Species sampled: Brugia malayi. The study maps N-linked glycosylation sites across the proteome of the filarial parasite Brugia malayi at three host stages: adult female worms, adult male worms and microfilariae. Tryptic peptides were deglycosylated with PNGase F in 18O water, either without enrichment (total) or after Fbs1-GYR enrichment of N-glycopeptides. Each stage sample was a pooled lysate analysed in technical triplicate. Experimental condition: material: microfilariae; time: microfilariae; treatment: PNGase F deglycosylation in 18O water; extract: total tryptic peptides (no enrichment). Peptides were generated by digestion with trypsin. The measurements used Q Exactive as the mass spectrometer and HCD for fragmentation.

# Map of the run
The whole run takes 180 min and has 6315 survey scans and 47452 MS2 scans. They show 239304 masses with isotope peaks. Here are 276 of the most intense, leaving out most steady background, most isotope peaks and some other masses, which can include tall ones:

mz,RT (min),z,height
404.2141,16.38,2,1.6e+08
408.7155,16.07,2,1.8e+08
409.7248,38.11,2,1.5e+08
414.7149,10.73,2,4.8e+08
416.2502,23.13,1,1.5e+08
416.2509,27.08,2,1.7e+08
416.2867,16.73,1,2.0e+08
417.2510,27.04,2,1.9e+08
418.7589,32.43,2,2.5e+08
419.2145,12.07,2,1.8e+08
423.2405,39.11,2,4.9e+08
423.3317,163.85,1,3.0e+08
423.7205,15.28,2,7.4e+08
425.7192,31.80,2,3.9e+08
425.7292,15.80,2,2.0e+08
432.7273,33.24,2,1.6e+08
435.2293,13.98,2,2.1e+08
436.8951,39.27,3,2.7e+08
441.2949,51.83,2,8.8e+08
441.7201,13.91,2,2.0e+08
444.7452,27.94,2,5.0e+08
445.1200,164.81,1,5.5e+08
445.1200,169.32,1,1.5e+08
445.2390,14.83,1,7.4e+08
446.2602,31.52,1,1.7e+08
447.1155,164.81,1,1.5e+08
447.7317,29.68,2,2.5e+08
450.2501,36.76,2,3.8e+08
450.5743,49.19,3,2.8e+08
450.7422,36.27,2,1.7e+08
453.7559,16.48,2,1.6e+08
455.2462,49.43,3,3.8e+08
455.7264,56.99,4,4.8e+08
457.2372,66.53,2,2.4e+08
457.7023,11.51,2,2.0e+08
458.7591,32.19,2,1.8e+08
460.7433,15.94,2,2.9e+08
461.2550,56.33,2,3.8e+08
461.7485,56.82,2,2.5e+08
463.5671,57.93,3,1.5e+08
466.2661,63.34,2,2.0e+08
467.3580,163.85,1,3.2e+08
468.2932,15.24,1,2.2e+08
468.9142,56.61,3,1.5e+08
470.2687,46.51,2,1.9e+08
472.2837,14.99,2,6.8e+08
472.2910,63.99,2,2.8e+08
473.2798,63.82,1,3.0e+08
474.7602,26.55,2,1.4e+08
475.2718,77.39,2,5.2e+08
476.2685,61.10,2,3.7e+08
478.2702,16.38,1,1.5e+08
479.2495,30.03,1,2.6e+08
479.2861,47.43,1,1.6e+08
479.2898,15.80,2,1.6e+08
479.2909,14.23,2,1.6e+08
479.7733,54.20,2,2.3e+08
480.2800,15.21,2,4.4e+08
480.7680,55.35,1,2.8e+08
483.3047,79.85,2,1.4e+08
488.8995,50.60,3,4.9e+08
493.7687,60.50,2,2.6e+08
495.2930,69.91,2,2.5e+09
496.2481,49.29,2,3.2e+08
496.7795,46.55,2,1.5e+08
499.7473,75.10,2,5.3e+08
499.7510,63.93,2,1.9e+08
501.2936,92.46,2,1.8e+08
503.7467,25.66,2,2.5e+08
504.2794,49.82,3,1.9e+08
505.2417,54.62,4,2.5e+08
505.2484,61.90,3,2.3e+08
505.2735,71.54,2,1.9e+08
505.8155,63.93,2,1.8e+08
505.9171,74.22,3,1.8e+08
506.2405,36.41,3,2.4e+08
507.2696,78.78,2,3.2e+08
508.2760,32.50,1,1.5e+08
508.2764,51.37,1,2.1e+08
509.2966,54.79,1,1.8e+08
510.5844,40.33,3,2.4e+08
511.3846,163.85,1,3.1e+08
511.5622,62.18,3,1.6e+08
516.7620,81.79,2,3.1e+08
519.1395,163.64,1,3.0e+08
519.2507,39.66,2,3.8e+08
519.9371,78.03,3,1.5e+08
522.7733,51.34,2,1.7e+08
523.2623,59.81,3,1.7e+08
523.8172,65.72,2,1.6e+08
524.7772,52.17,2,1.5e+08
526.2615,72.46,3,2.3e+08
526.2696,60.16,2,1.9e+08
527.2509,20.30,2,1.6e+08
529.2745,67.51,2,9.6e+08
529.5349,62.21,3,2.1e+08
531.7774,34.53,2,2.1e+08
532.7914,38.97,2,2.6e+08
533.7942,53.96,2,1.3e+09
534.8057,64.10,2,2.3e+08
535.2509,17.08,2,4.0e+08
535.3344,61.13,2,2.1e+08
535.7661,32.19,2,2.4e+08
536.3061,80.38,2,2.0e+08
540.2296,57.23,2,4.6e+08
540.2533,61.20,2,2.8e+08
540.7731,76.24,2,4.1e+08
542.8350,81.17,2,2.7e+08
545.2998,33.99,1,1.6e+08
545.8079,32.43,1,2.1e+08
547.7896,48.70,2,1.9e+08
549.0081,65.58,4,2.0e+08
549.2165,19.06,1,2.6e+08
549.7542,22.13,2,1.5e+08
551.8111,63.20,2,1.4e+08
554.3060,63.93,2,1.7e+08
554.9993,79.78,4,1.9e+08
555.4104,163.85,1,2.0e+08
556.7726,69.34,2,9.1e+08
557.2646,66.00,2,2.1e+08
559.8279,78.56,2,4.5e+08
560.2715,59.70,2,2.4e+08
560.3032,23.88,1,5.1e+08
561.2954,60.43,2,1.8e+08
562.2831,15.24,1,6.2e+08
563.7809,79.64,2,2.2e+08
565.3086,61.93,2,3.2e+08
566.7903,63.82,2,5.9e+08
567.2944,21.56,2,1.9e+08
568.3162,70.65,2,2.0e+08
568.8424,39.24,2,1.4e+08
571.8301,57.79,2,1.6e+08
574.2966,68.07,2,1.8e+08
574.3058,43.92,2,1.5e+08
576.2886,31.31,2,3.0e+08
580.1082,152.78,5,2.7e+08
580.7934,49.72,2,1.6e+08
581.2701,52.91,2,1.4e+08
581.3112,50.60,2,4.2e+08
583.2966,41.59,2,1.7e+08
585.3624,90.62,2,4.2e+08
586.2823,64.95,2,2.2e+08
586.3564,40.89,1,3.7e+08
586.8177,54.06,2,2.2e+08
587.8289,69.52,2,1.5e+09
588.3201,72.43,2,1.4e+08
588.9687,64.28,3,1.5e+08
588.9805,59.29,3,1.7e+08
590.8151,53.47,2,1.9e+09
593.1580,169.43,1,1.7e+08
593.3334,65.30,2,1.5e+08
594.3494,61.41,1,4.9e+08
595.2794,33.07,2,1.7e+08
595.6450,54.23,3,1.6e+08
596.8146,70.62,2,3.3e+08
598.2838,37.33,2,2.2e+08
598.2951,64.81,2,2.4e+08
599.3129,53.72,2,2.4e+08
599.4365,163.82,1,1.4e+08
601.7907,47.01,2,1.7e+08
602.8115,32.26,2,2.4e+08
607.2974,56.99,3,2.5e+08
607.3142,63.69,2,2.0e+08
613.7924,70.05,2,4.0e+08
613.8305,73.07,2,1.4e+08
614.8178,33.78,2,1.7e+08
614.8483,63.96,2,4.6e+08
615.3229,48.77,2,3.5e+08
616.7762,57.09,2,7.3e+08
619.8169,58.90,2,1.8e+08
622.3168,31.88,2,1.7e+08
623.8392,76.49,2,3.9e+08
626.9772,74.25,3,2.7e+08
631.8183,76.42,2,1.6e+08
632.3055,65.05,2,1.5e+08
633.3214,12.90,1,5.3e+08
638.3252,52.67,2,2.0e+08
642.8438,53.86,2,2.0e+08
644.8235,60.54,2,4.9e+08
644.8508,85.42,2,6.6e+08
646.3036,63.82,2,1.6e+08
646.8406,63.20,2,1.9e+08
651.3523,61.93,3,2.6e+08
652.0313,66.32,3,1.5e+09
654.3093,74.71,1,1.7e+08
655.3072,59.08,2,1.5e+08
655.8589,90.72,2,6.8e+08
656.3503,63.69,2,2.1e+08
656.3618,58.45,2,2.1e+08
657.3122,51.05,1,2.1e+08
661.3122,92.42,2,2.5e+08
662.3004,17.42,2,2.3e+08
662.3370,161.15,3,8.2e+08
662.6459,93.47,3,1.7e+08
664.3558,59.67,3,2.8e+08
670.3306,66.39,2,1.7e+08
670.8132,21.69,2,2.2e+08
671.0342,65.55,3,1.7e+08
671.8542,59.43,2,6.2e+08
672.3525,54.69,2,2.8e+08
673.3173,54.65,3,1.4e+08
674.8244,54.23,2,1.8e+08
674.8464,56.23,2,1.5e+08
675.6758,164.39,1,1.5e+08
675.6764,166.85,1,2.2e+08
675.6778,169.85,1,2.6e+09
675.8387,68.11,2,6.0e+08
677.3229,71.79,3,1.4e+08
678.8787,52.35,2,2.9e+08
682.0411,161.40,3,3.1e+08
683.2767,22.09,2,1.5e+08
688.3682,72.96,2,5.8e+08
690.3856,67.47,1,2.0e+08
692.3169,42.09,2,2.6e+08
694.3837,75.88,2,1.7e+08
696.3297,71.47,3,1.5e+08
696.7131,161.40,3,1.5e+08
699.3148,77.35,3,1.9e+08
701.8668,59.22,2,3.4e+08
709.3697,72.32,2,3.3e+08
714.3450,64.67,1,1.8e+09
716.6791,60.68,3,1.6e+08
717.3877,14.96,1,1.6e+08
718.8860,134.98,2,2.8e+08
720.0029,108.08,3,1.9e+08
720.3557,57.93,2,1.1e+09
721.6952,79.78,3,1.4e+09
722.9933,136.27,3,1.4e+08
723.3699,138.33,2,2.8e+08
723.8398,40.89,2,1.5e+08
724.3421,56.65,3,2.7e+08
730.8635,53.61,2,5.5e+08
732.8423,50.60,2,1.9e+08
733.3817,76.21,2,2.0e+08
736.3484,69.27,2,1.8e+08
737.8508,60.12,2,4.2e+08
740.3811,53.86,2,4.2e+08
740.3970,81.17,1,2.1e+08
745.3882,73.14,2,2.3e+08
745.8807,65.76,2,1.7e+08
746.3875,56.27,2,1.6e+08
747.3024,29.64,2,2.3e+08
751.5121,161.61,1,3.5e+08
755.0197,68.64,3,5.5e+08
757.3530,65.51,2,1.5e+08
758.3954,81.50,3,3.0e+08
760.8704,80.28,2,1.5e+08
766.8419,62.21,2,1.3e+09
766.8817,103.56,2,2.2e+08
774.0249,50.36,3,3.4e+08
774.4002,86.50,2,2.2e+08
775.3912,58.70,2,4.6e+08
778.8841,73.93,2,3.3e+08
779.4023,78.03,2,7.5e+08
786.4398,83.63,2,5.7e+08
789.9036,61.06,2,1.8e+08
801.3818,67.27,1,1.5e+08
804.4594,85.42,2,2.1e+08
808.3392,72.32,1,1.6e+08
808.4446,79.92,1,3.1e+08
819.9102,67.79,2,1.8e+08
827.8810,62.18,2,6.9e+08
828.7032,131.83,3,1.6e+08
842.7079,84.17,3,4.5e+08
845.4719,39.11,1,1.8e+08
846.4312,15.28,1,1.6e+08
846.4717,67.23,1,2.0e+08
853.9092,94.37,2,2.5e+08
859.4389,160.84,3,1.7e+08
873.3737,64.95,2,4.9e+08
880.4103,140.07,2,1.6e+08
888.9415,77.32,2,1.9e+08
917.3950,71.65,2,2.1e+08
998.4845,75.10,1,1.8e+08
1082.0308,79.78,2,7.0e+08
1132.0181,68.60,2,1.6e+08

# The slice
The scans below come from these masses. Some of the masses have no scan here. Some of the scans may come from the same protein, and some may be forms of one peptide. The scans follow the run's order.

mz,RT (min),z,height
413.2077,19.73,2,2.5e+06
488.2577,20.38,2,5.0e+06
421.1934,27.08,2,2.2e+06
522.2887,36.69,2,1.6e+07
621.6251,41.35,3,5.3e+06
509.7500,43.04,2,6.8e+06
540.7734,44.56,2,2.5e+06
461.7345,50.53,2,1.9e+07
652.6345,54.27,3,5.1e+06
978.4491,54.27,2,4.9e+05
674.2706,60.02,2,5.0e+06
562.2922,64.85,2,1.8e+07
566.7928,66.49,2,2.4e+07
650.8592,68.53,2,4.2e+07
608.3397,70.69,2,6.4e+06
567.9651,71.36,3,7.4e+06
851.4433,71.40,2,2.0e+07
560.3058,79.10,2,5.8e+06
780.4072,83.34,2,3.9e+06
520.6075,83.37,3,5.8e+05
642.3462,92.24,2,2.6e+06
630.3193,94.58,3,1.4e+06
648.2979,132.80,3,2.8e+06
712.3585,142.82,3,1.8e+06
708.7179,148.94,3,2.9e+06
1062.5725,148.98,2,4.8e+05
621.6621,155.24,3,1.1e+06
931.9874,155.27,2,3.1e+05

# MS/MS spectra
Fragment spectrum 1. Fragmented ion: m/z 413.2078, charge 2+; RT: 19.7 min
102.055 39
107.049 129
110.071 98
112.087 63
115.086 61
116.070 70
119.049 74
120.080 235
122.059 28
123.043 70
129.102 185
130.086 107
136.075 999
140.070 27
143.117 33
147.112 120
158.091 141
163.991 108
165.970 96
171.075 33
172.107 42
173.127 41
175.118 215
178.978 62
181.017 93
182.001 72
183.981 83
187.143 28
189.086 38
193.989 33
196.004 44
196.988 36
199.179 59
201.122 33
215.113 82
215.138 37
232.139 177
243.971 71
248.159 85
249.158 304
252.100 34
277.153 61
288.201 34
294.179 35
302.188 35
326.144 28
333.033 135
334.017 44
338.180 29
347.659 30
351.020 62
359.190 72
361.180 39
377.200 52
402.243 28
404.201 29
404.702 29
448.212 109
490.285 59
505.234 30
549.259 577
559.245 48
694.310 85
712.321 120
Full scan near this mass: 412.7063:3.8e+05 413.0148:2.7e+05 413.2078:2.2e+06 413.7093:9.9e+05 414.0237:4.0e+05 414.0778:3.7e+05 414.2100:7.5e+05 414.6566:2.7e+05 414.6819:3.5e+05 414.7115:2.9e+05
Annotated peaks:
175.118  y1 +R
232.139  y2 +G
361.180  y3 +E
448.212  y4 +S
549.259  y5 +T
712.321  y6 +Y
277.153  b2 +LY
158.091  y1-NH3
215.113  y2-NH3
694.310  y6-H2O
347.659  y6-H2O^2
249.158  a2
404.201  precursor-H2O^2
171.075  int TS-H2O
189.086  int TS
102.055  imm. E
112.087  imm. R-NH3
136.075  imm. Y
404.702  precursor-H2O^2 13C
Best hit: LYTSEGR (confidence 0.99)
Source protein: Bm6940 (Bm6940, A0A0J9XZE2)

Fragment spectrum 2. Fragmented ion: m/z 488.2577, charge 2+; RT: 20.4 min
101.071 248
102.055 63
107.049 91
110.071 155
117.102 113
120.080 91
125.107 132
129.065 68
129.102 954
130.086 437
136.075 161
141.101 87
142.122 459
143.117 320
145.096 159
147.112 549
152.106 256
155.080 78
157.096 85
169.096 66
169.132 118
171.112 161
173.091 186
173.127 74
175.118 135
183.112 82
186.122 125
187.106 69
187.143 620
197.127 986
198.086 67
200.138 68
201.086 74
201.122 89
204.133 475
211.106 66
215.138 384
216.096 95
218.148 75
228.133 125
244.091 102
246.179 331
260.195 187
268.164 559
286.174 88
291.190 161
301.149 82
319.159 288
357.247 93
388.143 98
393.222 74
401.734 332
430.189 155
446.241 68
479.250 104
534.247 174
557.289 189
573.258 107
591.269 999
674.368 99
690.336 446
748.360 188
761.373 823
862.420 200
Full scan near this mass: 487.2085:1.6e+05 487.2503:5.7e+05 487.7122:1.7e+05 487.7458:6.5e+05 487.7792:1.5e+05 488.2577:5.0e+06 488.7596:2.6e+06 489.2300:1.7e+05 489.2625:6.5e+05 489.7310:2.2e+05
Annotated peaks:
147.112  y1 +K
204.133  y2 +G
319.159  y3 +D
534.247  y5 +SQ
591.269  y6 +G
690.336  y7 +V
761.373  y8 +A
862.420  y9 +T
215.138  b2 +LT
286.174  b3 +A
129.102  y1-H2O
130.086  y1-NH3
186.122  y2-H2O
187.106  y2-NH3
301.149  y3-H2O
430.189  y4-NH3
573.258  y6-H2O
197.127  b2-H2O
268.164  b3-H2O
187.143  a2
479.250  precursor-H2O^2
143.117  int AV-CO
145.096  int TA-CO
155.080  int TA-H2O
157.096  int VG
171.112  int AV
173.091  int TA
198.086  int SQ-H2O
216.096  int SQ
228.133  int AVG
244.091  int QD
388.143  int GSQD
101.071  imm. Q
Best hit: LTAVGSQDGK (confidence 0.99)
Source protein: Actin-interacting protein 1 (Bm13695, A0A0K0IYL8)

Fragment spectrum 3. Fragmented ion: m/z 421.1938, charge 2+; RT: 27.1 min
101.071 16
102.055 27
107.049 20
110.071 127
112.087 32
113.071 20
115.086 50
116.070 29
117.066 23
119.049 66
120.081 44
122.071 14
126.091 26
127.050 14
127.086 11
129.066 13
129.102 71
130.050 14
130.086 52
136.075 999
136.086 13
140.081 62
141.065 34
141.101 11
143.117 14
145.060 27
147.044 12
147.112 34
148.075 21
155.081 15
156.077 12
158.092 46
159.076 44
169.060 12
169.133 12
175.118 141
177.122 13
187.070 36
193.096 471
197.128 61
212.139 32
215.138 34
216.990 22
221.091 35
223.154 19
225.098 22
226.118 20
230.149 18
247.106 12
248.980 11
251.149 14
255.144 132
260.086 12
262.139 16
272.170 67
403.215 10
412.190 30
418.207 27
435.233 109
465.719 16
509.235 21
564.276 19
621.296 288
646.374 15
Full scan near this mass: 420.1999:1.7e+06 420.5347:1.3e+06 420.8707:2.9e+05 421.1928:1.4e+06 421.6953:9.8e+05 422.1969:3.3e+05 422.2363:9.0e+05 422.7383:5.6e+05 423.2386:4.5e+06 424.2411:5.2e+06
Annotated peaks:
175.118  y1 +R
272.170  y2 +P
435.233  y3 +Y
564.276  y4 +E
621.296  y5 +G
221.091  b2 +GY
158.092  y1-NH3
255.144  y2-NH3
418.207  y3-NH3
193.096  a2
412.190  precursor-H2O^2
159.076  int GE-CO
169.060  int GE-H2O
187.070  int GE
102.055  imm. E
112.087  imm. R-NH3
136.075  imm. Y
Best hit: GYGEYPR (confidence 0.95)
Source protein: Bm6940 (Bm6940, A0A0J9XZE2)

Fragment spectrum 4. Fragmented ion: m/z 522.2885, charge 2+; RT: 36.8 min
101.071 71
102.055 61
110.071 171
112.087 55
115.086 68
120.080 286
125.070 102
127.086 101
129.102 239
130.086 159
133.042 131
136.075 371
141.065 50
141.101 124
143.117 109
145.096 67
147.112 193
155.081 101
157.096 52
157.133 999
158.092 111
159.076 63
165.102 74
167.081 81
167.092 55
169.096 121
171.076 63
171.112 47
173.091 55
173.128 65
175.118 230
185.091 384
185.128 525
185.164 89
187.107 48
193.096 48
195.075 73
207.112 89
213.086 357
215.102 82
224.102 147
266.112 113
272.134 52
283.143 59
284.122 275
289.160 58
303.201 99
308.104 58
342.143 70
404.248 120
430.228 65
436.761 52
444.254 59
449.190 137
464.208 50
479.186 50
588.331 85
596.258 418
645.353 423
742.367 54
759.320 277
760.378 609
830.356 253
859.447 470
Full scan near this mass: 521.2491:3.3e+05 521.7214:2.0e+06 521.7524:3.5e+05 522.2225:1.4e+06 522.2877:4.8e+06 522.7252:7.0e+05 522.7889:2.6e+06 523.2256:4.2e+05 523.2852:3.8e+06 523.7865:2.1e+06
Annotated peaks:
147.112  y1 +K
303.201  y3 +GV
404.248  y4 +T
588.331  y6 +PS
645.353  y7 +G
760.378  y8 +D
859.447  y9 +V
430.228  y9^2
185.128  b2 +AL
129.102  y1-H2O
130.086  y1-NH3
742.367  y8-H2O
157.133  a2
Best hit: ALVDGPSTGVK (confidence 0.99)
Source protein: Large ribosomal subunit protein eL14 (bma-rpl-14, A0A0J9XP03)

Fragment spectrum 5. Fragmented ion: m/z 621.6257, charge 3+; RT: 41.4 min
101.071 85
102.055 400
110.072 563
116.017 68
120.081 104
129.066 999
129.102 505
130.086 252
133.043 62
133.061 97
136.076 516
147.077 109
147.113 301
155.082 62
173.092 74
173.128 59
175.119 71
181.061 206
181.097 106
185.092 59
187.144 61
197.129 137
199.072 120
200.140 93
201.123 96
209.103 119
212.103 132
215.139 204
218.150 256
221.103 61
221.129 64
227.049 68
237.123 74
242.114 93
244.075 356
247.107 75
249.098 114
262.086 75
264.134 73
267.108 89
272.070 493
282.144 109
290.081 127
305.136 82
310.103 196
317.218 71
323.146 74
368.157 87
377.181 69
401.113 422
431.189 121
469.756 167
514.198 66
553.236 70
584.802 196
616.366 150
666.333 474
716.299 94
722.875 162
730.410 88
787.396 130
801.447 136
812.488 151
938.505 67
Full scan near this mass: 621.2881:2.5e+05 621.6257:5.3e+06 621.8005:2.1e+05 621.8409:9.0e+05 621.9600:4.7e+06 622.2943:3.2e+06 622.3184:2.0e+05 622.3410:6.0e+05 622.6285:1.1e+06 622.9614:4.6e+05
Annotated peaks:
147.113  y1 +K
218.150  y2 +A
317.218  y3 +V
616.366  y6 +PTT
730.410  y7 +N
801.447  y8 +A
938.505  y9 +H
469.756  y9^2
584.802  y11^2 +TE
666.333  y12^2 +Y
722.875  y13^2 +I
787.396  y14^2 +E
290.081  b2 +EC[+57.0215]
129.102  y1-H2O
130.086  y1-NH3
200.140  y2-H2O
201.123  y2-NH3
272.070  b2-H2O
401.113  b3-H2O
514.198  b4-H2O
102.055  a1
262.086  a2
209.103  int HA
212.103  int NP
249.098  int EH-H2O
267.108  int EH
323.146  int HAN
368.157  int TEH
110.072  imm. H
133.043  imm. C(cam)
136.076  imm. Y
Best hit: EC[+57.0215]EIYTEHANPTTVAK (confidence 0.99)
Source protein: Actin-interacting protein 1 (Bm13695, A0A0K0IYL8)

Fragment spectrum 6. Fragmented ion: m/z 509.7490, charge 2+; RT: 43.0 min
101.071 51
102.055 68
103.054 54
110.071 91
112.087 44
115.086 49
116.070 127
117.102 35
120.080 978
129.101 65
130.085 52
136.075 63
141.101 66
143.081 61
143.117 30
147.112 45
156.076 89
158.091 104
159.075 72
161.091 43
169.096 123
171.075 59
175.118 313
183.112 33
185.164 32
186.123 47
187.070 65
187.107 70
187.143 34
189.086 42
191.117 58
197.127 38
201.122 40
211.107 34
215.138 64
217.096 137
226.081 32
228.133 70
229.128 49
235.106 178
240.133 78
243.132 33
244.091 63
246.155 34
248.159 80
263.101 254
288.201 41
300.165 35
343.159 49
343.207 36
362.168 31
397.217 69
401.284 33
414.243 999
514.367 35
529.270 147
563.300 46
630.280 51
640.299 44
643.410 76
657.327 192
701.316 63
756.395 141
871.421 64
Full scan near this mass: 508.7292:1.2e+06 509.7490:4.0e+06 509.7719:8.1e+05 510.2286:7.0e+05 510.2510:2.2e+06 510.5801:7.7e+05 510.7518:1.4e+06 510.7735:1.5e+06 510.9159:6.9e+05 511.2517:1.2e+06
Annotated peaks:
175.118  y1 +R
246.155  y2 +A
414.243  y4 +PA
529.270  y5 +D
657.327  y6 +Q
756.395  y7 +V
871.421  y8 +D
263.101  b2 +FD
362.168  b3 +V
158.091  y1-NH3
229.128  y2-NH3
300.165  y3-NH3
397.217  y4-NH3
640.299  y6-NH3
235.106  a2
115.086  int AA-CO
141.101  int PA-CO
143.081  int AA
169.096  int PA
228.133  int VQ
240.133  int PAA
244.091  int QD
343.159  int DVQ
101.071  imm. Q
112.087  imm. R-NH3
120.080  imm. F
Best hit: FDVQDPAAR (confidence 0.99)
Source protein: NTF2-related export protein (bma-ran-4, A0A0J9XUC7)

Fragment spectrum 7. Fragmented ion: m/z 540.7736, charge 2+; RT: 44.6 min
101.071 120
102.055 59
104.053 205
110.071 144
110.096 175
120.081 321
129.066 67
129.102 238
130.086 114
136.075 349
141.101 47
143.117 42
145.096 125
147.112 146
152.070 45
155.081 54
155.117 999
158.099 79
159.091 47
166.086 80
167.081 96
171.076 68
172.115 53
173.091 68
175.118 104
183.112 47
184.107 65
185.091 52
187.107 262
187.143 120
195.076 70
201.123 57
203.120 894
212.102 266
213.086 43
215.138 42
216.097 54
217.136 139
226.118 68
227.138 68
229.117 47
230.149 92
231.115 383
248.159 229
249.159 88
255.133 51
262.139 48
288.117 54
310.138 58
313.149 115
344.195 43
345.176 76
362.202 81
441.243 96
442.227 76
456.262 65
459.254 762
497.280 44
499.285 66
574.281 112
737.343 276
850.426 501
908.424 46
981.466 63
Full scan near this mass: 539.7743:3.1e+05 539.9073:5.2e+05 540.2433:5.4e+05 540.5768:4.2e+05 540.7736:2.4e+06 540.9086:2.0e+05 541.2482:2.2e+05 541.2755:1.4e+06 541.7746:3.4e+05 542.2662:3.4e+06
Annotated peaks:
147.112  y1 +K
248.159  y2 +T
362.202  y3 +N
459.254  y4 +P
574.281  y5 +D
737.343  y6 +Y
850.426  y7 +L
981.466  y8 +M
231.115  b2 +VM
344.195  b3 +L
129.102  y1-H2O
130.086  y1-NH3
230.149  y2-H2O
345.176  y3-NH3
441.243  y4-H2O
442.227  y4-NH3
203.120  a2
184.107  int PN-CO
185.091  int DP-CO
212.102  int PN
213.086  int DP
216.097  int NT
313.149  int PNT
104.053  imm. M
136.075  imm. Y
Best hit: VMLYDPNTK (confidence 0.99)
Source protein: Bm6940 (Bm6940, A0A0J9XZE2)

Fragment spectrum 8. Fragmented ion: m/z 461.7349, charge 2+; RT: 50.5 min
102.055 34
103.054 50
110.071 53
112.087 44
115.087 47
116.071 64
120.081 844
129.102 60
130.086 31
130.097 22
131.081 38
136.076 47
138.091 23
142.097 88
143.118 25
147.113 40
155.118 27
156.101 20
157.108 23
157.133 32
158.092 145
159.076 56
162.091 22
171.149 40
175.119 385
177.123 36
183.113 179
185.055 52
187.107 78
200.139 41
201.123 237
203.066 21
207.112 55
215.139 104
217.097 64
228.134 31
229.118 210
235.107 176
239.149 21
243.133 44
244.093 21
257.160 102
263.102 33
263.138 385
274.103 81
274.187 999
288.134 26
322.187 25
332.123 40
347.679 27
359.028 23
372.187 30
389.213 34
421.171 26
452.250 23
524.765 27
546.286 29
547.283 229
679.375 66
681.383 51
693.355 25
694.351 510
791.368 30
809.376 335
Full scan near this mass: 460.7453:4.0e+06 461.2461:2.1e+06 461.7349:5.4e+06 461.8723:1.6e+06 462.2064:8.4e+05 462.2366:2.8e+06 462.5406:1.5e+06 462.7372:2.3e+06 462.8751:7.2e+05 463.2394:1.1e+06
Annotated peaks:
175.119  y1 +R
274.187  y2 +V
389.213  y3 +D
547.283  y5 +SA
694.351  y6 +F
347.679  y6^2
809.376  y7 +D
229.118  b2 +ID
157.108  y1-H2O
158.092  y1-NH3
257.160  y2-NH3
372.187  y3-NH3
791.368  y7-H2O
201.123  a2
131.081  int SA-CO
159.076  int SA
207.112  int FS-CO
217.097  int FS-H2O
235.107  int FS
263.102  int DF
274.103  int SAD
421.171  int DFSA
112.087  imm. R-NH3
120.081  imm. F
Best hit: IDFSADVR (confidence 0.95)
Source protein: BMA-GPA-16 (Bma-gpa-16, A0A0K0JJN7)

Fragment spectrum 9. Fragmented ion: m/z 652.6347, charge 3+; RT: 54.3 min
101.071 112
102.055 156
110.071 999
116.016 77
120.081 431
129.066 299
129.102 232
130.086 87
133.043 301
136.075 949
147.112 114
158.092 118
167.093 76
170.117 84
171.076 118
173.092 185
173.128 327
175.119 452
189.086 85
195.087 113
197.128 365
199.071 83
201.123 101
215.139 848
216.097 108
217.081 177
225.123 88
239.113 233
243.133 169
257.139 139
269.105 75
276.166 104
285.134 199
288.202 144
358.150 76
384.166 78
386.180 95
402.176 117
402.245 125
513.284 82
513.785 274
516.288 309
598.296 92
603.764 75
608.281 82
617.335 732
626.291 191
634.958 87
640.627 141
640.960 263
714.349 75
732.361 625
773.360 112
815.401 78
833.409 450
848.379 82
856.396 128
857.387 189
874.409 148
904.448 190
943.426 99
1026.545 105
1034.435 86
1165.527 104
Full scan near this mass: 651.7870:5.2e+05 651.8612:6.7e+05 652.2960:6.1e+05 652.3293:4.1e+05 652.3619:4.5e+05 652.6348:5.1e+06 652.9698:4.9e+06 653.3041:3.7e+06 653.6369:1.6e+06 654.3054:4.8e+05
Annotated peaks:
175.119  y1 +R
288.202  y2 +I
402.245  y3 +N
516.288  y4 +N
617.335  y5 +T
732.361  y6 +D
833.409  y7 +T
904.448  y8 +A
1165.527  y10 +TC[+57.0215]
857.387  y14^2
243.133  b2 +EI
158.092  y1-NH3
714.349  y6-H2O
815.401  y7-H2O
848.379  y14-H2O^2
225.123  b2-H2O
626.291  b5-H2O
773.360  b6-H2O
874.409  b7-H2O
1034.435  b8-H2O
603.764  b10-H2O^2
102.055  a1
215.139  a2
173.092  int AT
189.086  int TD-CO
199.071  int TD-H2O
216.097  int TN
217.081  int TD
239.113  int TH
257.139  int HF-CO
285.134  int HF
384.166  int YTH-H2O
386.180  int THF
402.176  int YTH
110.071  imm. H
120.081  imm. F
133.043  imm. C(cam)
136.075  imm. Y
Best hit: EIYTHFTC[+57.0215]ATDTNNIR (confidence 0.99)
Source protein: BMA-GPA-16 (Bma-gpa-16, A0A0K0JJN7)

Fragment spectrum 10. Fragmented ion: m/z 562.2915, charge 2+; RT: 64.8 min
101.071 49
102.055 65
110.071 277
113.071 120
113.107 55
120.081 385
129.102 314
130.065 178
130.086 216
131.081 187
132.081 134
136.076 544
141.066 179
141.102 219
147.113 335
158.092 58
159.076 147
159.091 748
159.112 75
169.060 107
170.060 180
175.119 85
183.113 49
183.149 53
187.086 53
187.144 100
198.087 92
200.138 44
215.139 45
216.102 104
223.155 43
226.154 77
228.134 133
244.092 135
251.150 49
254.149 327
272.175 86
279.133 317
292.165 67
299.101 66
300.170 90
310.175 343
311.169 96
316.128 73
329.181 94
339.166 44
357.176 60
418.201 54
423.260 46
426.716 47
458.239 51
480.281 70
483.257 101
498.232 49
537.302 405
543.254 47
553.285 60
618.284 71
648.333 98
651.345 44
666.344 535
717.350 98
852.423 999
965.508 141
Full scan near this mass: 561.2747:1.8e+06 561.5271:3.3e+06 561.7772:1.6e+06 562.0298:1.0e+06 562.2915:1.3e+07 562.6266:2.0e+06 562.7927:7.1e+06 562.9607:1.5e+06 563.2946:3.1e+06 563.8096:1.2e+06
Annotated peaks:
147.113  y1 +K
310.175  y2 +Y
423.260  y3 +L
480.281  y4 +G
537.302  y5 +G
666.344  y6 +E
852.423  y7 +W
426.716  y7^2
965.508  y8 +I
483.257  y8^2
159.076  b2 +GT
458.239  b4 +IW
129.102  y1-H2O
130.086  y1-NH3
292.165  y2-H2O
648.333  y6-H2O
418.201  y7-NH3^2
141.066  b2-H2O
254.149  b3-H2O
131.081  a2
553.285  precursor-H2O^2
187.144  int TI-CO
215.139  int TI
228.134  int GGL
244.092  int EGG
272.175  int IW-CO
300.170  int IW
316.128  int WE
357.176  int EGGL
102.055  imm. E
136.076  imm. Y
159.091  imm. W
Best hit: GTIWEGGLYK (confidence 0.99)
Source protein: UBIQUITIN_CONJUGAT_2 domain-containing protein (Bma-ubc-9, A0A4E9EQ86)

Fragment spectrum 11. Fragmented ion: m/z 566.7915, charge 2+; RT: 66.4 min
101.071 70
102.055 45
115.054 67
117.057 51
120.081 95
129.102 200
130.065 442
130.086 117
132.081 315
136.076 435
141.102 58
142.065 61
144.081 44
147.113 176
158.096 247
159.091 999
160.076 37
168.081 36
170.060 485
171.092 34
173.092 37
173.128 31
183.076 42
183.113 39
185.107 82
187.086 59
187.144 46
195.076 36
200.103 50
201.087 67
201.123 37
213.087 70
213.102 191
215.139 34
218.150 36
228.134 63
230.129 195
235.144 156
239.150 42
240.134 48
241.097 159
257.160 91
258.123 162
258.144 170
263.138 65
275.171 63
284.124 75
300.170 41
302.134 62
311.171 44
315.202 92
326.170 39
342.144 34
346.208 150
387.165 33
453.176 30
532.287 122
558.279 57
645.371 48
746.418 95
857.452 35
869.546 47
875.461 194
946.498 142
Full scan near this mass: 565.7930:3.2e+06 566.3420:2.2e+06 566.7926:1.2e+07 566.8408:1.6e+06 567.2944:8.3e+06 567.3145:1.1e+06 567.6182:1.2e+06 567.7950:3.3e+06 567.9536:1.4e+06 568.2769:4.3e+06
Annotated peaks:
147.113  y1 +K
275.171  y2 +Q
346.208  y3 +A
532.287  y4 +W
645.371  y5 +L
746.418  y6 +T
875.461  y7 +E
946.498  y8 +A
258.123  b2 +WA
387.165  b3 +E
129.102  y1-H2O
130.086  y1-NH3
257.160  y2-H2O
258.144  y2-NH3
857.452  y7-H2O
230.129  a2
558.279  precursor-NH3^2
284.124  int AET-H2O
302.134  int AET
101.071  imm. Q
102.055  imm. E
159.091  imm. W
Best hit: WAETLWAQK (confidence 0.99)
Source protein: Large ribosomal subunit protein eL14 (bma-rpl-14, A0A0J9XP03)

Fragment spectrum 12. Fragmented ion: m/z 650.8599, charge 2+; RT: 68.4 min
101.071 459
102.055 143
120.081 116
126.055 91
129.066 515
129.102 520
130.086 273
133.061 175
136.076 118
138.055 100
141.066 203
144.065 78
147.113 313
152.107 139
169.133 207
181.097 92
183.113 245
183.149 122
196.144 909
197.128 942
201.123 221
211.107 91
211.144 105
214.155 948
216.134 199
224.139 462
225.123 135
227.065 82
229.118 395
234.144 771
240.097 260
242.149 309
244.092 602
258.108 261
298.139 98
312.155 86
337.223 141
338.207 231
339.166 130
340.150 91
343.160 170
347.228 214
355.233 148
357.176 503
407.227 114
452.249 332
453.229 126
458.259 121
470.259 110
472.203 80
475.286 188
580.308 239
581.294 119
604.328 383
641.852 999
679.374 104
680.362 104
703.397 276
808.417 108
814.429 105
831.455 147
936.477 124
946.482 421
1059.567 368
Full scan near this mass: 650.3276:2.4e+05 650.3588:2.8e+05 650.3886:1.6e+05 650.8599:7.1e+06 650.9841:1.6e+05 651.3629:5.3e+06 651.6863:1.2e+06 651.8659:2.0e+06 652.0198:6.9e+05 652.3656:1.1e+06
Annotated peaks:
147.113  y1 +K
234.144  y2 +S
347.228  y3 +I
475.286  y4 +Q
604.328  y5 +E
703.397  y6 +V
831.455  y7 +Q
946.482  y8 +D
1059.567  y9 +L
242.149  b2 +QL
355.233  b3 +L
470.259  b4 +D
129.102  y1-H2O
130.086  y1-NH3
216.134  y2-H2O
458.259  y4-NH3
814.429  y7-NH3
407.227  y7-H2O^2
224.139  b2-H2O
225.123  b2-NH3
337.223  b3-H2O
338.207  b3-NH3
452.249  b4-H2O
453.229  b4-NH3
580.308  b5-H2O
581.294  b5-NH3
679.374  b6-H2O
680.362  b6-NH3
808.417  b7-H2O
936.477  b8-H2O
101.071  a1
214.155  a2
641.852  precursor-H2O^2
183.113  int IS-H2O
201.123  int IS
229.118  int LD
240.097  int EQ-H2O
244.092  int DQ
258.108  int EQ
343.160  int DQV
357.176  int LDQ
472.203  int DQVE
102.055  imm. E
Best hit: QLLDQVEQISK (confidence 0.99)
Source protein: Bm6940 (Bm6940, A0A0J9XZE2)

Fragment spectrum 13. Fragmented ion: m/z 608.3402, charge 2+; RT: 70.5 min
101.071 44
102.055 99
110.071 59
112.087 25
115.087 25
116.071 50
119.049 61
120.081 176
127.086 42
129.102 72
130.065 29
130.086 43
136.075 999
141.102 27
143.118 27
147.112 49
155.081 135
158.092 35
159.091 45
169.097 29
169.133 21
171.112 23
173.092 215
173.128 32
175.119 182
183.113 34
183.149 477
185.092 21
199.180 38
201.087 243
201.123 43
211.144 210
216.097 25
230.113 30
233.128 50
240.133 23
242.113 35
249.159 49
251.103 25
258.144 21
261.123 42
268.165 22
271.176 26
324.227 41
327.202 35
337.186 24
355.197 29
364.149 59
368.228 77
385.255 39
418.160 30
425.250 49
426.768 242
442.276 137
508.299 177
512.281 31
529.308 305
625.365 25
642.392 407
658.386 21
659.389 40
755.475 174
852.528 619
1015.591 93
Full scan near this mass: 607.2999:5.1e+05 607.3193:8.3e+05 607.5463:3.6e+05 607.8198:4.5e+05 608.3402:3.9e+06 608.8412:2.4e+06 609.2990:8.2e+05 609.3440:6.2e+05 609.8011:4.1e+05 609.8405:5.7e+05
Annotated peaks:
175.119  y1 +R
385.255  y3 +PI
442.276  y4 +G
529.308  y5 +S
642.392  y6 +L
755.475  y7 +I
852.528  y8 +P
426.768  y8^2
1015.591  y9 +Y
508.299  y9^2
201.087  b2 +AE
364.149  b3 +Y
158.092  y1-NH3
271.176  y2-NH3
368.228  y3-NH3
425.250  y4-NH3
512.281  y5-NH3
625.365  y6-NH3
173.092  a2
127.086  int GP-CO
155.081  int GP
173.128  int LS-CO
183.113  int LS-H2O
183.149  int PI-CO
201.123  int LS
211.144  int PI
233.128  int YP-CO
240.133  int LSG-H2O
242.113  int SGP
258.144  int LSG
261.123  int YP
268.165  int GPI
324.227  int PIL
355.197  int LSGP
102.055  imm. E
112.087  imm. R-NH3
136.075  imm. Y
Best hit: AEYPILSGPIR (confidence 0.99)
Source protein: Actin-interacting protein 1 (Bm13695, A0A0K0IYL8)

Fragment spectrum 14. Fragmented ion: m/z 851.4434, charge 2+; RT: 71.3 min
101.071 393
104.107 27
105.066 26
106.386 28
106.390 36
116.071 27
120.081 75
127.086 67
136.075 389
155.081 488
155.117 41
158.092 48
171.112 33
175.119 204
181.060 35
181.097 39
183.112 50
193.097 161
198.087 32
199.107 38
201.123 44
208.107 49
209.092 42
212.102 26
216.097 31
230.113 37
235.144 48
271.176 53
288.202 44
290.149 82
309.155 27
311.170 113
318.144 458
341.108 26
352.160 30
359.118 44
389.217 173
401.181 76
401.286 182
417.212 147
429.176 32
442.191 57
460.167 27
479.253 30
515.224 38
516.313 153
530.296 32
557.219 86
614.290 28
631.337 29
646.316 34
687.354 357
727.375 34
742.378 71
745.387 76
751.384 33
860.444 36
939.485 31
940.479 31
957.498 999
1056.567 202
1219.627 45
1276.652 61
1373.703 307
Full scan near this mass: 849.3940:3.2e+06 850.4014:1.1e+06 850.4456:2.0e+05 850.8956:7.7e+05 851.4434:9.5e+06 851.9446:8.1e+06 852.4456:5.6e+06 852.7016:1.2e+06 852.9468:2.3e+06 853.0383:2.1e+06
Annotated peaks:
175.119  y1 +R
288.202  y2 +L
401.286  y3 +I
516.313  y4 +D
631.337  y5 +D
860.444  y7 +TQ
957.498  y8 +P
479.253  y8^2
1056.567  y9 +V
1219.627  y10 +Y
1276.652  y11 +G
1373.703  y12 +P
687.354  y12^2
751.384  y13^2 +Q
201.123  b2 +IS
646.316  b6
745.387  b7 +V
158.092  y1-NH3
271.176  y2-NH3
742.378  y6-NH3
939.485  y8-H2O
940.479  y8-NH3
183.112  b2-H2O
311.170  b3-H2O
727.375  b7-H2O
127.086  int PG-CO
155.081  int PG
171.112  int PT-CO
181.097  int PT-H2O
198.087  int SQ-H2O
199.107  int PT
212.102  int TQ-H2O
216.097  int SQ
230.113  int TQ
318.144  int PGY
359.118  int QDD
417.212  int PGYV
442.191  int PTQD
460.167  int TQDD
557.219  int PTQDD
101.071  imm. Q
136.075  imm. Y
Best hit: ISQPGYVPTQDDILR (confidence 0.99)
Source protein: BMA-GPA-16 (Bma-gpa-16, A0A0K0JJN7)

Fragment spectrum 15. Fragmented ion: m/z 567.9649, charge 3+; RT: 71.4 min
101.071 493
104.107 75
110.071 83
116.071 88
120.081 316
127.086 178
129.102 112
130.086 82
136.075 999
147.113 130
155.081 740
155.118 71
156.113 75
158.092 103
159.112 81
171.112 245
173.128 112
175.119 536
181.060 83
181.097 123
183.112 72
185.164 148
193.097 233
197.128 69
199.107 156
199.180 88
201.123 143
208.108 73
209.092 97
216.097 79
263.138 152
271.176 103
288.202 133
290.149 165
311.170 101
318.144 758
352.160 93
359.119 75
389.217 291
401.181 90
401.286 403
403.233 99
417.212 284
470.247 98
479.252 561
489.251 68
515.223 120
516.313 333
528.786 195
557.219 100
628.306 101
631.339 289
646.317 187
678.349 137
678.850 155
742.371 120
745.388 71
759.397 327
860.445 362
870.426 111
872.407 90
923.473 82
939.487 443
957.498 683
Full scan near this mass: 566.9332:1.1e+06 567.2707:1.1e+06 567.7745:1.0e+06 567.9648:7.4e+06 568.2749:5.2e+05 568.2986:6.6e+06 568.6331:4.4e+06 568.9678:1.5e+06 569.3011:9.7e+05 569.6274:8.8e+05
Same neutral mass as scan 14, in a different charge state and at about the same time. Shared peaks include that scan's y1, y2, y3, y4, y5, y7, y8 and y8^2.
Annotated peaks:
175.119  y1 +R
288.202  y2 +L
401.286  y3 +I
516.313  y4 +D
631.339  y5 +D
759.397  y6 +Q
860.445  y7 +T
957.498  y8 +P
479.252  y8^2
528.786  y9^2 +V
201.123  b2 +IS
646.317  b6
745.388  b7 +V
158.092  y1-NH3
271.176  y2-NH3
742.371  y6-NH3
939.487  y8-H2O
470.247  y8-H2O^2
678.349  y12-H2O^2
183.112  b2-H2O
311.170  b3-H2O
628.306  b6-H2O
173.128  a2
127.086  int PG-CO
155.081  int PG
171.112  int PT-CO
181.097  int PT-H2O
197.128  int VP
199.107  int PT
216.097  int SQ
263.138  int YV
318.144  int PGY
359.119  int QDD
417.212  int PGYV
557.219  int PTQDD
101.071  imm. Q
136.075  imm. Y
678.850  y12-H2O^2 13C
Best hit: ISQPGYVPTQDDILR (confidence 0.99)
Source protein: BMA-GPA-16 (Bma-gpa-16, A0A0K0JJN7)

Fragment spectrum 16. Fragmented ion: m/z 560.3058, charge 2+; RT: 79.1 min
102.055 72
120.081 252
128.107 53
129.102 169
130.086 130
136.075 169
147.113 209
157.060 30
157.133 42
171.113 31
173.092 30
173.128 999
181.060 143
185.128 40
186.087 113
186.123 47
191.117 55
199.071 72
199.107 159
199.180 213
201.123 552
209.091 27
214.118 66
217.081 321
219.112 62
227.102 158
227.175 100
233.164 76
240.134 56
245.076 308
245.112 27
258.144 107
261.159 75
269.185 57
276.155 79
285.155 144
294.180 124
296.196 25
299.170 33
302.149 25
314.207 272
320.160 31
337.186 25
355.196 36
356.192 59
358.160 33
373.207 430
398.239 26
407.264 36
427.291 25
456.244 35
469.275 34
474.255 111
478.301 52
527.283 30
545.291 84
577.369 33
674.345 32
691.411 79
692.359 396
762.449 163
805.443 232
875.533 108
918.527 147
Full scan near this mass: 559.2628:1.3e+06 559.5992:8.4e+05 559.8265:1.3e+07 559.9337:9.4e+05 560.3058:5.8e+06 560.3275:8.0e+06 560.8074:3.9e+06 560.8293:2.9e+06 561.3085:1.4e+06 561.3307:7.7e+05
Annotated peaks:
147.113  y1 +K
294.180  y2 +F
407.264  y3 +I
478.301  y4 +A
577.369  y5 +V
691.411  y6 +N
762.449  y7 +A
875.533  y8 +L
245.076  b2 +DE
358.160  b3 +L
129.102  y1-H2O
130.086  y1-NH3
217.081  a2
285.155  int ANV
299.170  int LAN
356.192  int ANVA
398.239  int LANV
102.055  imm. E
120.081  imm. F
Best hit: DELANVAIFK (confidence 0.99)
Source protein: BMA-NPP-8 (Bma-npp-8, A0A0K0JNH1)
Probable co-eluting peptide: SLLIFATPEK, charge 2, m/z 559.83; its peaks: b2 201.123, y2 276.155, b3 314.207, y3 373.207, b4 427.291, y4 474.255, y5 545.291, y6 692.359, y7 805.443, y8 918.527

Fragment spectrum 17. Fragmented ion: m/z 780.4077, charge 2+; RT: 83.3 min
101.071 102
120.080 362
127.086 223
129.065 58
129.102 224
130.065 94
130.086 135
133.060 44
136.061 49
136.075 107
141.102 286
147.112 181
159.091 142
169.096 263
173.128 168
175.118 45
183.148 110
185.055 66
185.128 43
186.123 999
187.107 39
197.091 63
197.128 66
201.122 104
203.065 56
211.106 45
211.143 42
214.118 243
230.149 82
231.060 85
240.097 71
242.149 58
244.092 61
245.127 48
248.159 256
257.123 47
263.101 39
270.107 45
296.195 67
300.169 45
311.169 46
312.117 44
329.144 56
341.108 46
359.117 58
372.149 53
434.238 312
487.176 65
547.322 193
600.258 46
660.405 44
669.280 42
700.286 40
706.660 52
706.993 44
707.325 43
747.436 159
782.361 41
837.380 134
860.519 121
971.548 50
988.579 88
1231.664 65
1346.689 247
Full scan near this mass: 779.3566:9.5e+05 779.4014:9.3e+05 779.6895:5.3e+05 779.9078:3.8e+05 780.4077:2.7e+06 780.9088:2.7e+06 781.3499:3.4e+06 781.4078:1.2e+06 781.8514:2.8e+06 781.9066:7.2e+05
Annotated peaks:
147.112  y1 +K
248.159  y2 +T
434.238  y3 +W
547.322  y4 +I
660.405  y5 +I
747.436  y6 +S
860.519  y7 +L
988.579  y8 +Q
1231.664  y10 +DQ
1346.689  y11 +D
214.118  b2 +NV
329.144  b3 +D
700.286  b6 +DQQ
129.102  y1-H2O
130.086  y1-NH3
230.149  y2-H2O
971.548  y8-NH3
197.091  b2-NH3
312.117  b3-NH3
186.123  a2
173.128  int LS-CO
201.122  int LS
203.065  int DD-CO
231.060  int DD
242.149  int QL
244.092  int DQ
257.123  int QQ
300.169  int IW
359.117  int DDQ
372.149  int DQQ
487.176  int DDQQ
101.071  imm. Q
159.091  imm. W
Best hit: NVDDQQLSIIWTK (confidence 0.99)
Source protein: Actin-interacting protein 1 (Bm13695, A0A0K0IYL8)

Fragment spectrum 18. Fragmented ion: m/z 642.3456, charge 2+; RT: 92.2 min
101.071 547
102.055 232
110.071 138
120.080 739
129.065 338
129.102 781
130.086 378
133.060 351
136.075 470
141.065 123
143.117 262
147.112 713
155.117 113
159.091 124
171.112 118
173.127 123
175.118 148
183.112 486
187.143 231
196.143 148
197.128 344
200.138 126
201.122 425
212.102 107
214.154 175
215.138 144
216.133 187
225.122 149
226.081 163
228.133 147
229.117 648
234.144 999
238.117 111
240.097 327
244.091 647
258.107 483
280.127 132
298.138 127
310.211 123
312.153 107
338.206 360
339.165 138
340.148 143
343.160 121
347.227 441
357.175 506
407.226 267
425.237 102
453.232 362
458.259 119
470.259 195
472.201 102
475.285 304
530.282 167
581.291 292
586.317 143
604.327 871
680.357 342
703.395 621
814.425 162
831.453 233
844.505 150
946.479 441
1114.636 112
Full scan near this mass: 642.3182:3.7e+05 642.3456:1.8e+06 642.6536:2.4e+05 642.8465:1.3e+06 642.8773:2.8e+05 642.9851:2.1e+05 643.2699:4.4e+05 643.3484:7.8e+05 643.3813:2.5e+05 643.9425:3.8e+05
Relative to scan 12, this peptide measures about 17.03 Da lighter. Shared peaks include that scan's y1, y2, y3, y4, y5, y6, y7 and y8. Shifted by that mass: scan 12's b2 to 225.122, b3 to 338.206, b4 to 453.232.
Annotated peaks:
147.112  y1 +K
234.144  y2 +S
347.227  y3 +I
475.285  y4 +Q
604.327  y5 +E
703.395  y6 +V
831.453  y7 +Q
946.479  y8 +D
530.282  y9^2 +L
225.122  b2 +[-17.0265]-QL
338.206  b3 +L
453.232  b4 +D
581.291  b5 +Q
680.357  b6 +V
129.102  y1-H2O
130.086  y1-NH3
216.133  y2-H2O
458.259  y4-NH3
586.317  y5-H2O
814.425  y7-NH3
407.226  y7-H2O^2
197.128  a2
310.211  a3
425.237  a4
173.127  int IS-CO
183.112  int IS-H2O
200.138  int QV-CO
201.122  int IS
228.133  int QV
229.117  int LD
240.097  int EQ-H2O
244.091  int DQ
258.107  int EQ
343.160  int DQV
357.175  int LDQ
470.259  int LLDQ
472.201  int DQVE
101.071  imm. Q
102.055  imm. E
Best hit: [-17.0265]-QLLDQVEQISK (confidence 0.99)
Source protein: Bm6940 (Bm6940, A0A0J9XZE2)

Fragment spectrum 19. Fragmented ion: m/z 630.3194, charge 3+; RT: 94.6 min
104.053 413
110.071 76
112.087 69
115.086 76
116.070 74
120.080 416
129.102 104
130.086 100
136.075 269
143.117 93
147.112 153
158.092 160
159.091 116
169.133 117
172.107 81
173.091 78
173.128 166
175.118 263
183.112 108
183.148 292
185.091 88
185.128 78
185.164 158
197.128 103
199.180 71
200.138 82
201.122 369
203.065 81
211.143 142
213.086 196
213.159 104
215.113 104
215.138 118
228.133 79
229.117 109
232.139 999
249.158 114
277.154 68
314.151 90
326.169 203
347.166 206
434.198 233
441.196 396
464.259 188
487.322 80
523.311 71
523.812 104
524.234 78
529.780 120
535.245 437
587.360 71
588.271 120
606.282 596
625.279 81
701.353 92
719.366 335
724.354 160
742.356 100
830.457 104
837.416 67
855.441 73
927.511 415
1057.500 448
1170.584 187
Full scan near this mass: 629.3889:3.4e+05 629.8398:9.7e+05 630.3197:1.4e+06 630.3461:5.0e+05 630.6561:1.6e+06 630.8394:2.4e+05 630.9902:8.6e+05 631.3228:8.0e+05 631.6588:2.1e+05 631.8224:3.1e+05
Annotated peaks:
175.118  y1 +R
232.139  y2 +G
347.166  y3 +N[+0.9840]
434.198  y4 +S
535.245  y5 +T
606.282  y6 +A
719.366  y7 +I
197.128  b2 +VP
742.356  b7
855.441  b8 +I
1057.500  b10 +SD
1170.584  b11 +I
158.092  y1-NH3
215.113  y2-NH3
588.271  y6-H2O
701.353  y7-H2O
724.354  b7-H2O
169.133  a2
173.091  int AT
173.128  int IS-CO
183.112  int IS-H2O
183.148  int PI-CO
185.128  int IA
201.122  int IS
203.065  int SD
211.143  int PI
215.138  int TI
229.117  int ID
326.169  int PID
441.196  int PIDD
112.087  imm. R-NH3
Best hit: VPIDDTTISDIIATSN[+0.9840]GR (confidence 0.99)
Source protein: BMA-NPP-8 (Bma-npp-8, A0A0K0JNH1)

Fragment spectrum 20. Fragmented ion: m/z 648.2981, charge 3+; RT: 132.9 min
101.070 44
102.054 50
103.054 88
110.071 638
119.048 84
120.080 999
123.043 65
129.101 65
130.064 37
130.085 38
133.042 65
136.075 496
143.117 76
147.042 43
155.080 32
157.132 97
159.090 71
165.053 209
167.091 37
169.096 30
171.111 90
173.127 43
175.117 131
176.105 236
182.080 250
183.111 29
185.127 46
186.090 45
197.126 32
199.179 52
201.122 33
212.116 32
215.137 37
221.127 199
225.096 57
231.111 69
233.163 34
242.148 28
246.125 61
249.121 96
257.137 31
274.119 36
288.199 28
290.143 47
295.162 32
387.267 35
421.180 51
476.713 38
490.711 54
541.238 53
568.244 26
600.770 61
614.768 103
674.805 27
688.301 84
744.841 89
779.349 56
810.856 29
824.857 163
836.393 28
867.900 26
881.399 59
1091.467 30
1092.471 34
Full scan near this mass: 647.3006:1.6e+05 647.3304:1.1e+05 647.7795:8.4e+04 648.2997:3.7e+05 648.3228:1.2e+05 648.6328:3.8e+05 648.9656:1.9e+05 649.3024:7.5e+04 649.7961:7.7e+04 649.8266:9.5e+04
Annotated peaks:
182.080  y1 +Y
295.162  y2 +L
249.121  b2 +FT
1091.467  b10
614.768  b11^2 +H
688.301  b12^2 +F
744.841  b13^2 +I
824.857  b14^2 +C[+57.0215]
881.399  b15^2 +L
231.111  b2-H2O
221.127  a2
155.080  int PG
225.096  int SH
246.125  int IC[+57.0215]-CO
274.119  int IC[+57.0215]
421.180  int PGEH
568.244  int PGEHF
102.054  imm. E
110.071  imm. H
120.080  imm. F
133.042  imm. C(cam)
136.075  imm. Y
1092.471  b10 13C
Best hit: FTFTSHSPGEHFIC[+57.0215]LY (confidence 0.90)
Source protein: Bm6940 (Bm6940, A0A0J9XZE2)

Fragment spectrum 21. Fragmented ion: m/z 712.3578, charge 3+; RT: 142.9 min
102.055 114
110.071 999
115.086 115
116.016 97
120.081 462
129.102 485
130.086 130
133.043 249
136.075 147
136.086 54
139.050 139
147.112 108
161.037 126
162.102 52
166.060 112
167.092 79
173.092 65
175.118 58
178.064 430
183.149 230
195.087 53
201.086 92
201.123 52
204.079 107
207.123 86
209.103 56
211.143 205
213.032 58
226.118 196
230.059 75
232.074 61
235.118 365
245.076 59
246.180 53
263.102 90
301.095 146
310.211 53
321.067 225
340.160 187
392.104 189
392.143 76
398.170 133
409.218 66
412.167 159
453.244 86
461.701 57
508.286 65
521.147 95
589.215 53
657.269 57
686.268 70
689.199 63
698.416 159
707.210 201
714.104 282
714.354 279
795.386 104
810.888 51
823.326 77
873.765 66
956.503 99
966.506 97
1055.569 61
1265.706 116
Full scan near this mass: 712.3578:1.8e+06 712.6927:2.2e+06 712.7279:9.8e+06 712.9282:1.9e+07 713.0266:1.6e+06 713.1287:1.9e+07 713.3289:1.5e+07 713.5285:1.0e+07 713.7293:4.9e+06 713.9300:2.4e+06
Annotated peaks:
175.118  y1 +R
795.386  y6
409.218  b4
508.286  b5 +V
102.055  imm. E
110.071  imm. H
120.081  imm. F
133.043  imm. C(cam)
136.075  imm. Y
Best hit: SALHVITEFVENPSC[+57.0215]IYR (confidence 0.60)
Source protein: BMA-NPP-8 (Bma-npp-8, A0A0K0JNH1), if the peptide is right

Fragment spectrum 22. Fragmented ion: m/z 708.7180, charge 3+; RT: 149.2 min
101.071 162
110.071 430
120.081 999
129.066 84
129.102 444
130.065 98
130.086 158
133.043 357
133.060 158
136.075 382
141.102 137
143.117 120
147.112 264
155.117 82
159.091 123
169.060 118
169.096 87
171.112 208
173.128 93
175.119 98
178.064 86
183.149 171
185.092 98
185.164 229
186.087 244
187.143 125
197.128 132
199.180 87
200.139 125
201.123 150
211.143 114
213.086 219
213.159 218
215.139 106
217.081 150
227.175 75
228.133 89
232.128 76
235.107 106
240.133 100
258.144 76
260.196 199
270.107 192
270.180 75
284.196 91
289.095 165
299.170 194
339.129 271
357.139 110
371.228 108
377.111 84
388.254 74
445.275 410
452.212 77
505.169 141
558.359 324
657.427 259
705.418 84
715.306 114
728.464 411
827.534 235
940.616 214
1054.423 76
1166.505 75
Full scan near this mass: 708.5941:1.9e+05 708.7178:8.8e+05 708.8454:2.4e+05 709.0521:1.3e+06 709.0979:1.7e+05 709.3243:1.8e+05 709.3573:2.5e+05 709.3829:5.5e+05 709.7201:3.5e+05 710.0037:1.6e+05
Annotated peaks:
147.112  y1 +K
260.196  y2 +L
388.254  y3 +Q
445.275  y4 +G
558.359  y5 +I
657.427  y6 +V
728.464  y7 +A
827.534  y8 +V
940.616  y9 +L
705.418  y14^2
217.081  b2 +TD
377.111  b3 +C[+57.0215]
505.169  b4 +Q
715.306  b6 +PL
129.102  y1-H2O
130.086  y1-NH3
371.228  y3-NH3
1166.505  b11-H2O
240.133  int GSI-H2O
258.144  int GSI
270.107  int PDG
270.180  int VAV
284.196  int LVA
299.170  int IGQ
357.139  int PDGS
101.071  imm. Q
133.043  imm. C(cam)
Best hit: TDC[+57.0215]QPLPDGSILVAVIGQLK (confidence 0.99)
Source protein: NTF2-related export protein (bma-ran-4, A0A0J9XUC7)

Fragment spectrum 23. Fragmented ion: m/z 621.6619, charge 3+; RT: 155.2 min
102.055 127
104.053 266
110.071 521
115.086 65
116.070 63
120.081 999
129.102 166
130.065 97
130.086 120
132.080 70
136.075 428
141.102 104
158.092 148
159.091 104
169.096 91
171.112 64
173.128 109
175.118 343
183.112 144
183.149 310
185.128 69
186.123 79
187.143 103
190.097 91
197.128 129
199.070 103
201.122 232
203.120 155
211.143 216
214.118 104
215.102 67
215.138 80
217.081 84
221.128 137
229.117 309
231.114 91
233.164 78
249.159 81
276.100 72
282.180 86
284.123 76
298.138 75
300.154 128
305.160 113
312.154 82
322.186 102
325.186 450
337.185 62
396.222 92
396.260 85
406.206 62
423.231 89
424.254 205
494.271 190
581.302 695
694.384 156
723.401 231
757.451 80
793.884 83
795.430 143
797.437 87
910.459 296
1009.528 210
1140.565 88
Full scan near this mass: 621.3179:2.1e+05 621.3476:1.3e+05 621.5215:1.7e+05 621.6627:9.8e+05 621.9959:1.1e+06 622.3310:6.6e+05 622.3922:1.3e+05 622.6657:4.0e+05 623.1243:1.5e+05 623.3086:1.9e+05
Annotated peaks:
175.118  y1 +R
322.186  y2 +F
423.231  y3 +T
494.271  y4 +A
581.302  y5 +S
694.384  y6 +L
795.430  y7 +T
910.459  y8 +D
1009.528  y9 +V
1140.565  y10 +M
229.117  b2 +ID
300.154  b3 +A
723.401  b7
158.092  y1-NH3
305.160  y2-NH3
406.206  y3-NH3
201.122  a2
141.102  int AP-CO
169.096  int AP
183.149  int PL-CO
186.123  int NV-CO
187.143  int TL-CO
197.128  int TL-H2O
199.070  int DT-H2O
203.120  int VM-CO
211.143  int PL
214.118  int NV
215.102  int VD
215.138  int TL
217.081  int DT
231.114  int VM
282.180  int APL
284.123  int DAP
325.186  int PLN
396.222  int APLN
424.254  int PLNV
104.053  imm. M
120.081  imm. F
Best hit: IDAPLNVMVDTLSATFR (confidence 0.99)
Source protein: BMA-NPP-8 (Bma-npp-8, A0A0K0JNH1)

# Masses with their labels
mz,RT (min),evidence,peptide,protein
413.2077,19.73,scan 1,LYTSEGR,Bm6940 (A0A0J9XZE2)
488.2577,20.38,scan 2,LTAVGSQDGK,Actin-interacting protein 1 (A0A0K0IYL8)
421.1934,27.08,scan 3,GYGEYPR,Bm6940 (A0A0J9XZE2)
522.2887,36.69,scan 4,ALVDGPSTGVK,bma-rpl-14
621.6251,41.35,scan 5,EC[+57.0215]EIYTEHANPTTVAK,Actin-interacting protein 1 (A0A0K0IYL8)
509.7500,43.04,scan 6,FDVQDPAAR,bma-ran-4
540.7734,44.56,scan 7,VMLYDPNTK,Bm6940 (A0A0J9XZE2)
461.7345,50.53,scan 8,IDFSADVR,Bma-gpa-16
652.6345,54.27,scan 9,EIYTHFTC[+57.0215]ATDTNNIR,Bma-gpa-16
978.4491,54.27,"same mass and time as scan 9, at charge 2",EIYTHFTC[+57.0215]ATDTNNIR,Bma-gpa-16
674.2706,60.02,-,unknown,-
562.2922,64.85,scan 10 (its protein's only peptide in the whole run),GTIWEGGLYK,Bma-ubc-9 (rests on one peptide)
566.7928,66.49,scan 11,WAETLWAQK,bma-rpl-14
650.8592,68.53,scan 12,QLLDQVEQISK,Bm6940 (A0A0J9XZE2)
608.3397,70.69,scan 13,AEYPILSGPIR,Actin-interacting protein 1 (A0A0K0IYL8)
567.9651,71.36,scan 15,ISQPGYVPTQDDILR,Bma-gpa-16
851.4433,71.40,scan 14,ISQPGYVPTQDDILR,Bma-gpa-16
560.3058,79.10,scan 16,DELANVAIFK,Bma-npp-8
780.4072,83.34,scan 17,NVDDQQLSIIWTK,Actin-interacting protein 1 (A0A0K0IYL8)
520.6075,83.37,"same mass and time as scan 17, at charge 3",NVDDQQLSIIWTK,Actin-interacting protein 1 (A0A0K0IYL8)
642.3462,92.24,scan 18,[-17.0265]-QLLDQVEQISK,Bm6940 (A0A0J9XZE2)
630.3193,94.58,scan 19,VPIDDTTISDIIATSN[+0.9840]GR,Bma-npp-8
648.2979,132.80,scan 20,FTFTSHSPGEHFIC[+57.0215]LY,Bm6940 (A0A0J9XZE2)
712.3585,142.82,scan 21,SALHVITEFVENPSC[+57.0215]IYR (uncertain),"Bma-npp-8, if the peptide is right"
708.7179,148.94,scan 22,TDC[+57.0215]QPLPDGSILVAVIGQLK,bma-ran-4
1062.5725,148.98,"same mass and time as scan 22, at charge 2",TDC[+57.0215]QPLPDGSILVAVIGQLK,bma-ran-4
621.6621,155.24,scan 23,IDAPLNVMVDTLSATFR,Bma-npp-8
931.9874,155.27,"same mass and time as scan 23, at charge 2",IDAPLNVMVDTLSATFR,Bma-npp-8

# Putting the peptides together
- Scans 1, 3, 7, 12, 18 and 20: 5 peptides of Bm6940 (Bm6940, A0A0J9XZE2). These scans cover residues 46-61, 80-102 and 147-157 of its 212 residues.
- Scans 2, 5, 13 and 17: 4 peptides of Actin-interacting protein 1 (Bm13695, A0A0K0IYL8). These scans cover residues 54-69, 100-110, 285-297 and 465-474 of its 614 residues.
- Scans 4 and 11: 2 peptides of Large ribosomal subunit protein eL14 (bma-rpl-14, A0A0J9XP03). These scans cover residues 36-46 and 86-94 of its 143 residues.
- Scans 6 and 22: 2 peptides of NTF2-related export protein (bma-ran-4, A0A0J9XUC7). These scans cover residues 22-30 and 77-96 of its 132 residues.
- Scans 8, 9, 14 and 15: 3 peptides of BMA-GPA-16 (Bma-gpa-16, A0A0K0JJN7). These scans cover residues 92-99, 161-175 and 318-333 of its 354 residues.
- Scans 16, 19 and 23: 3 peptides of BMA-NPP-8 (Bma-npp-8, A0A0K0JNH1). These scans cover residues 198-215, 977-986 and 1236-1252 of its 1335 residues. Scan 21 may belong here too.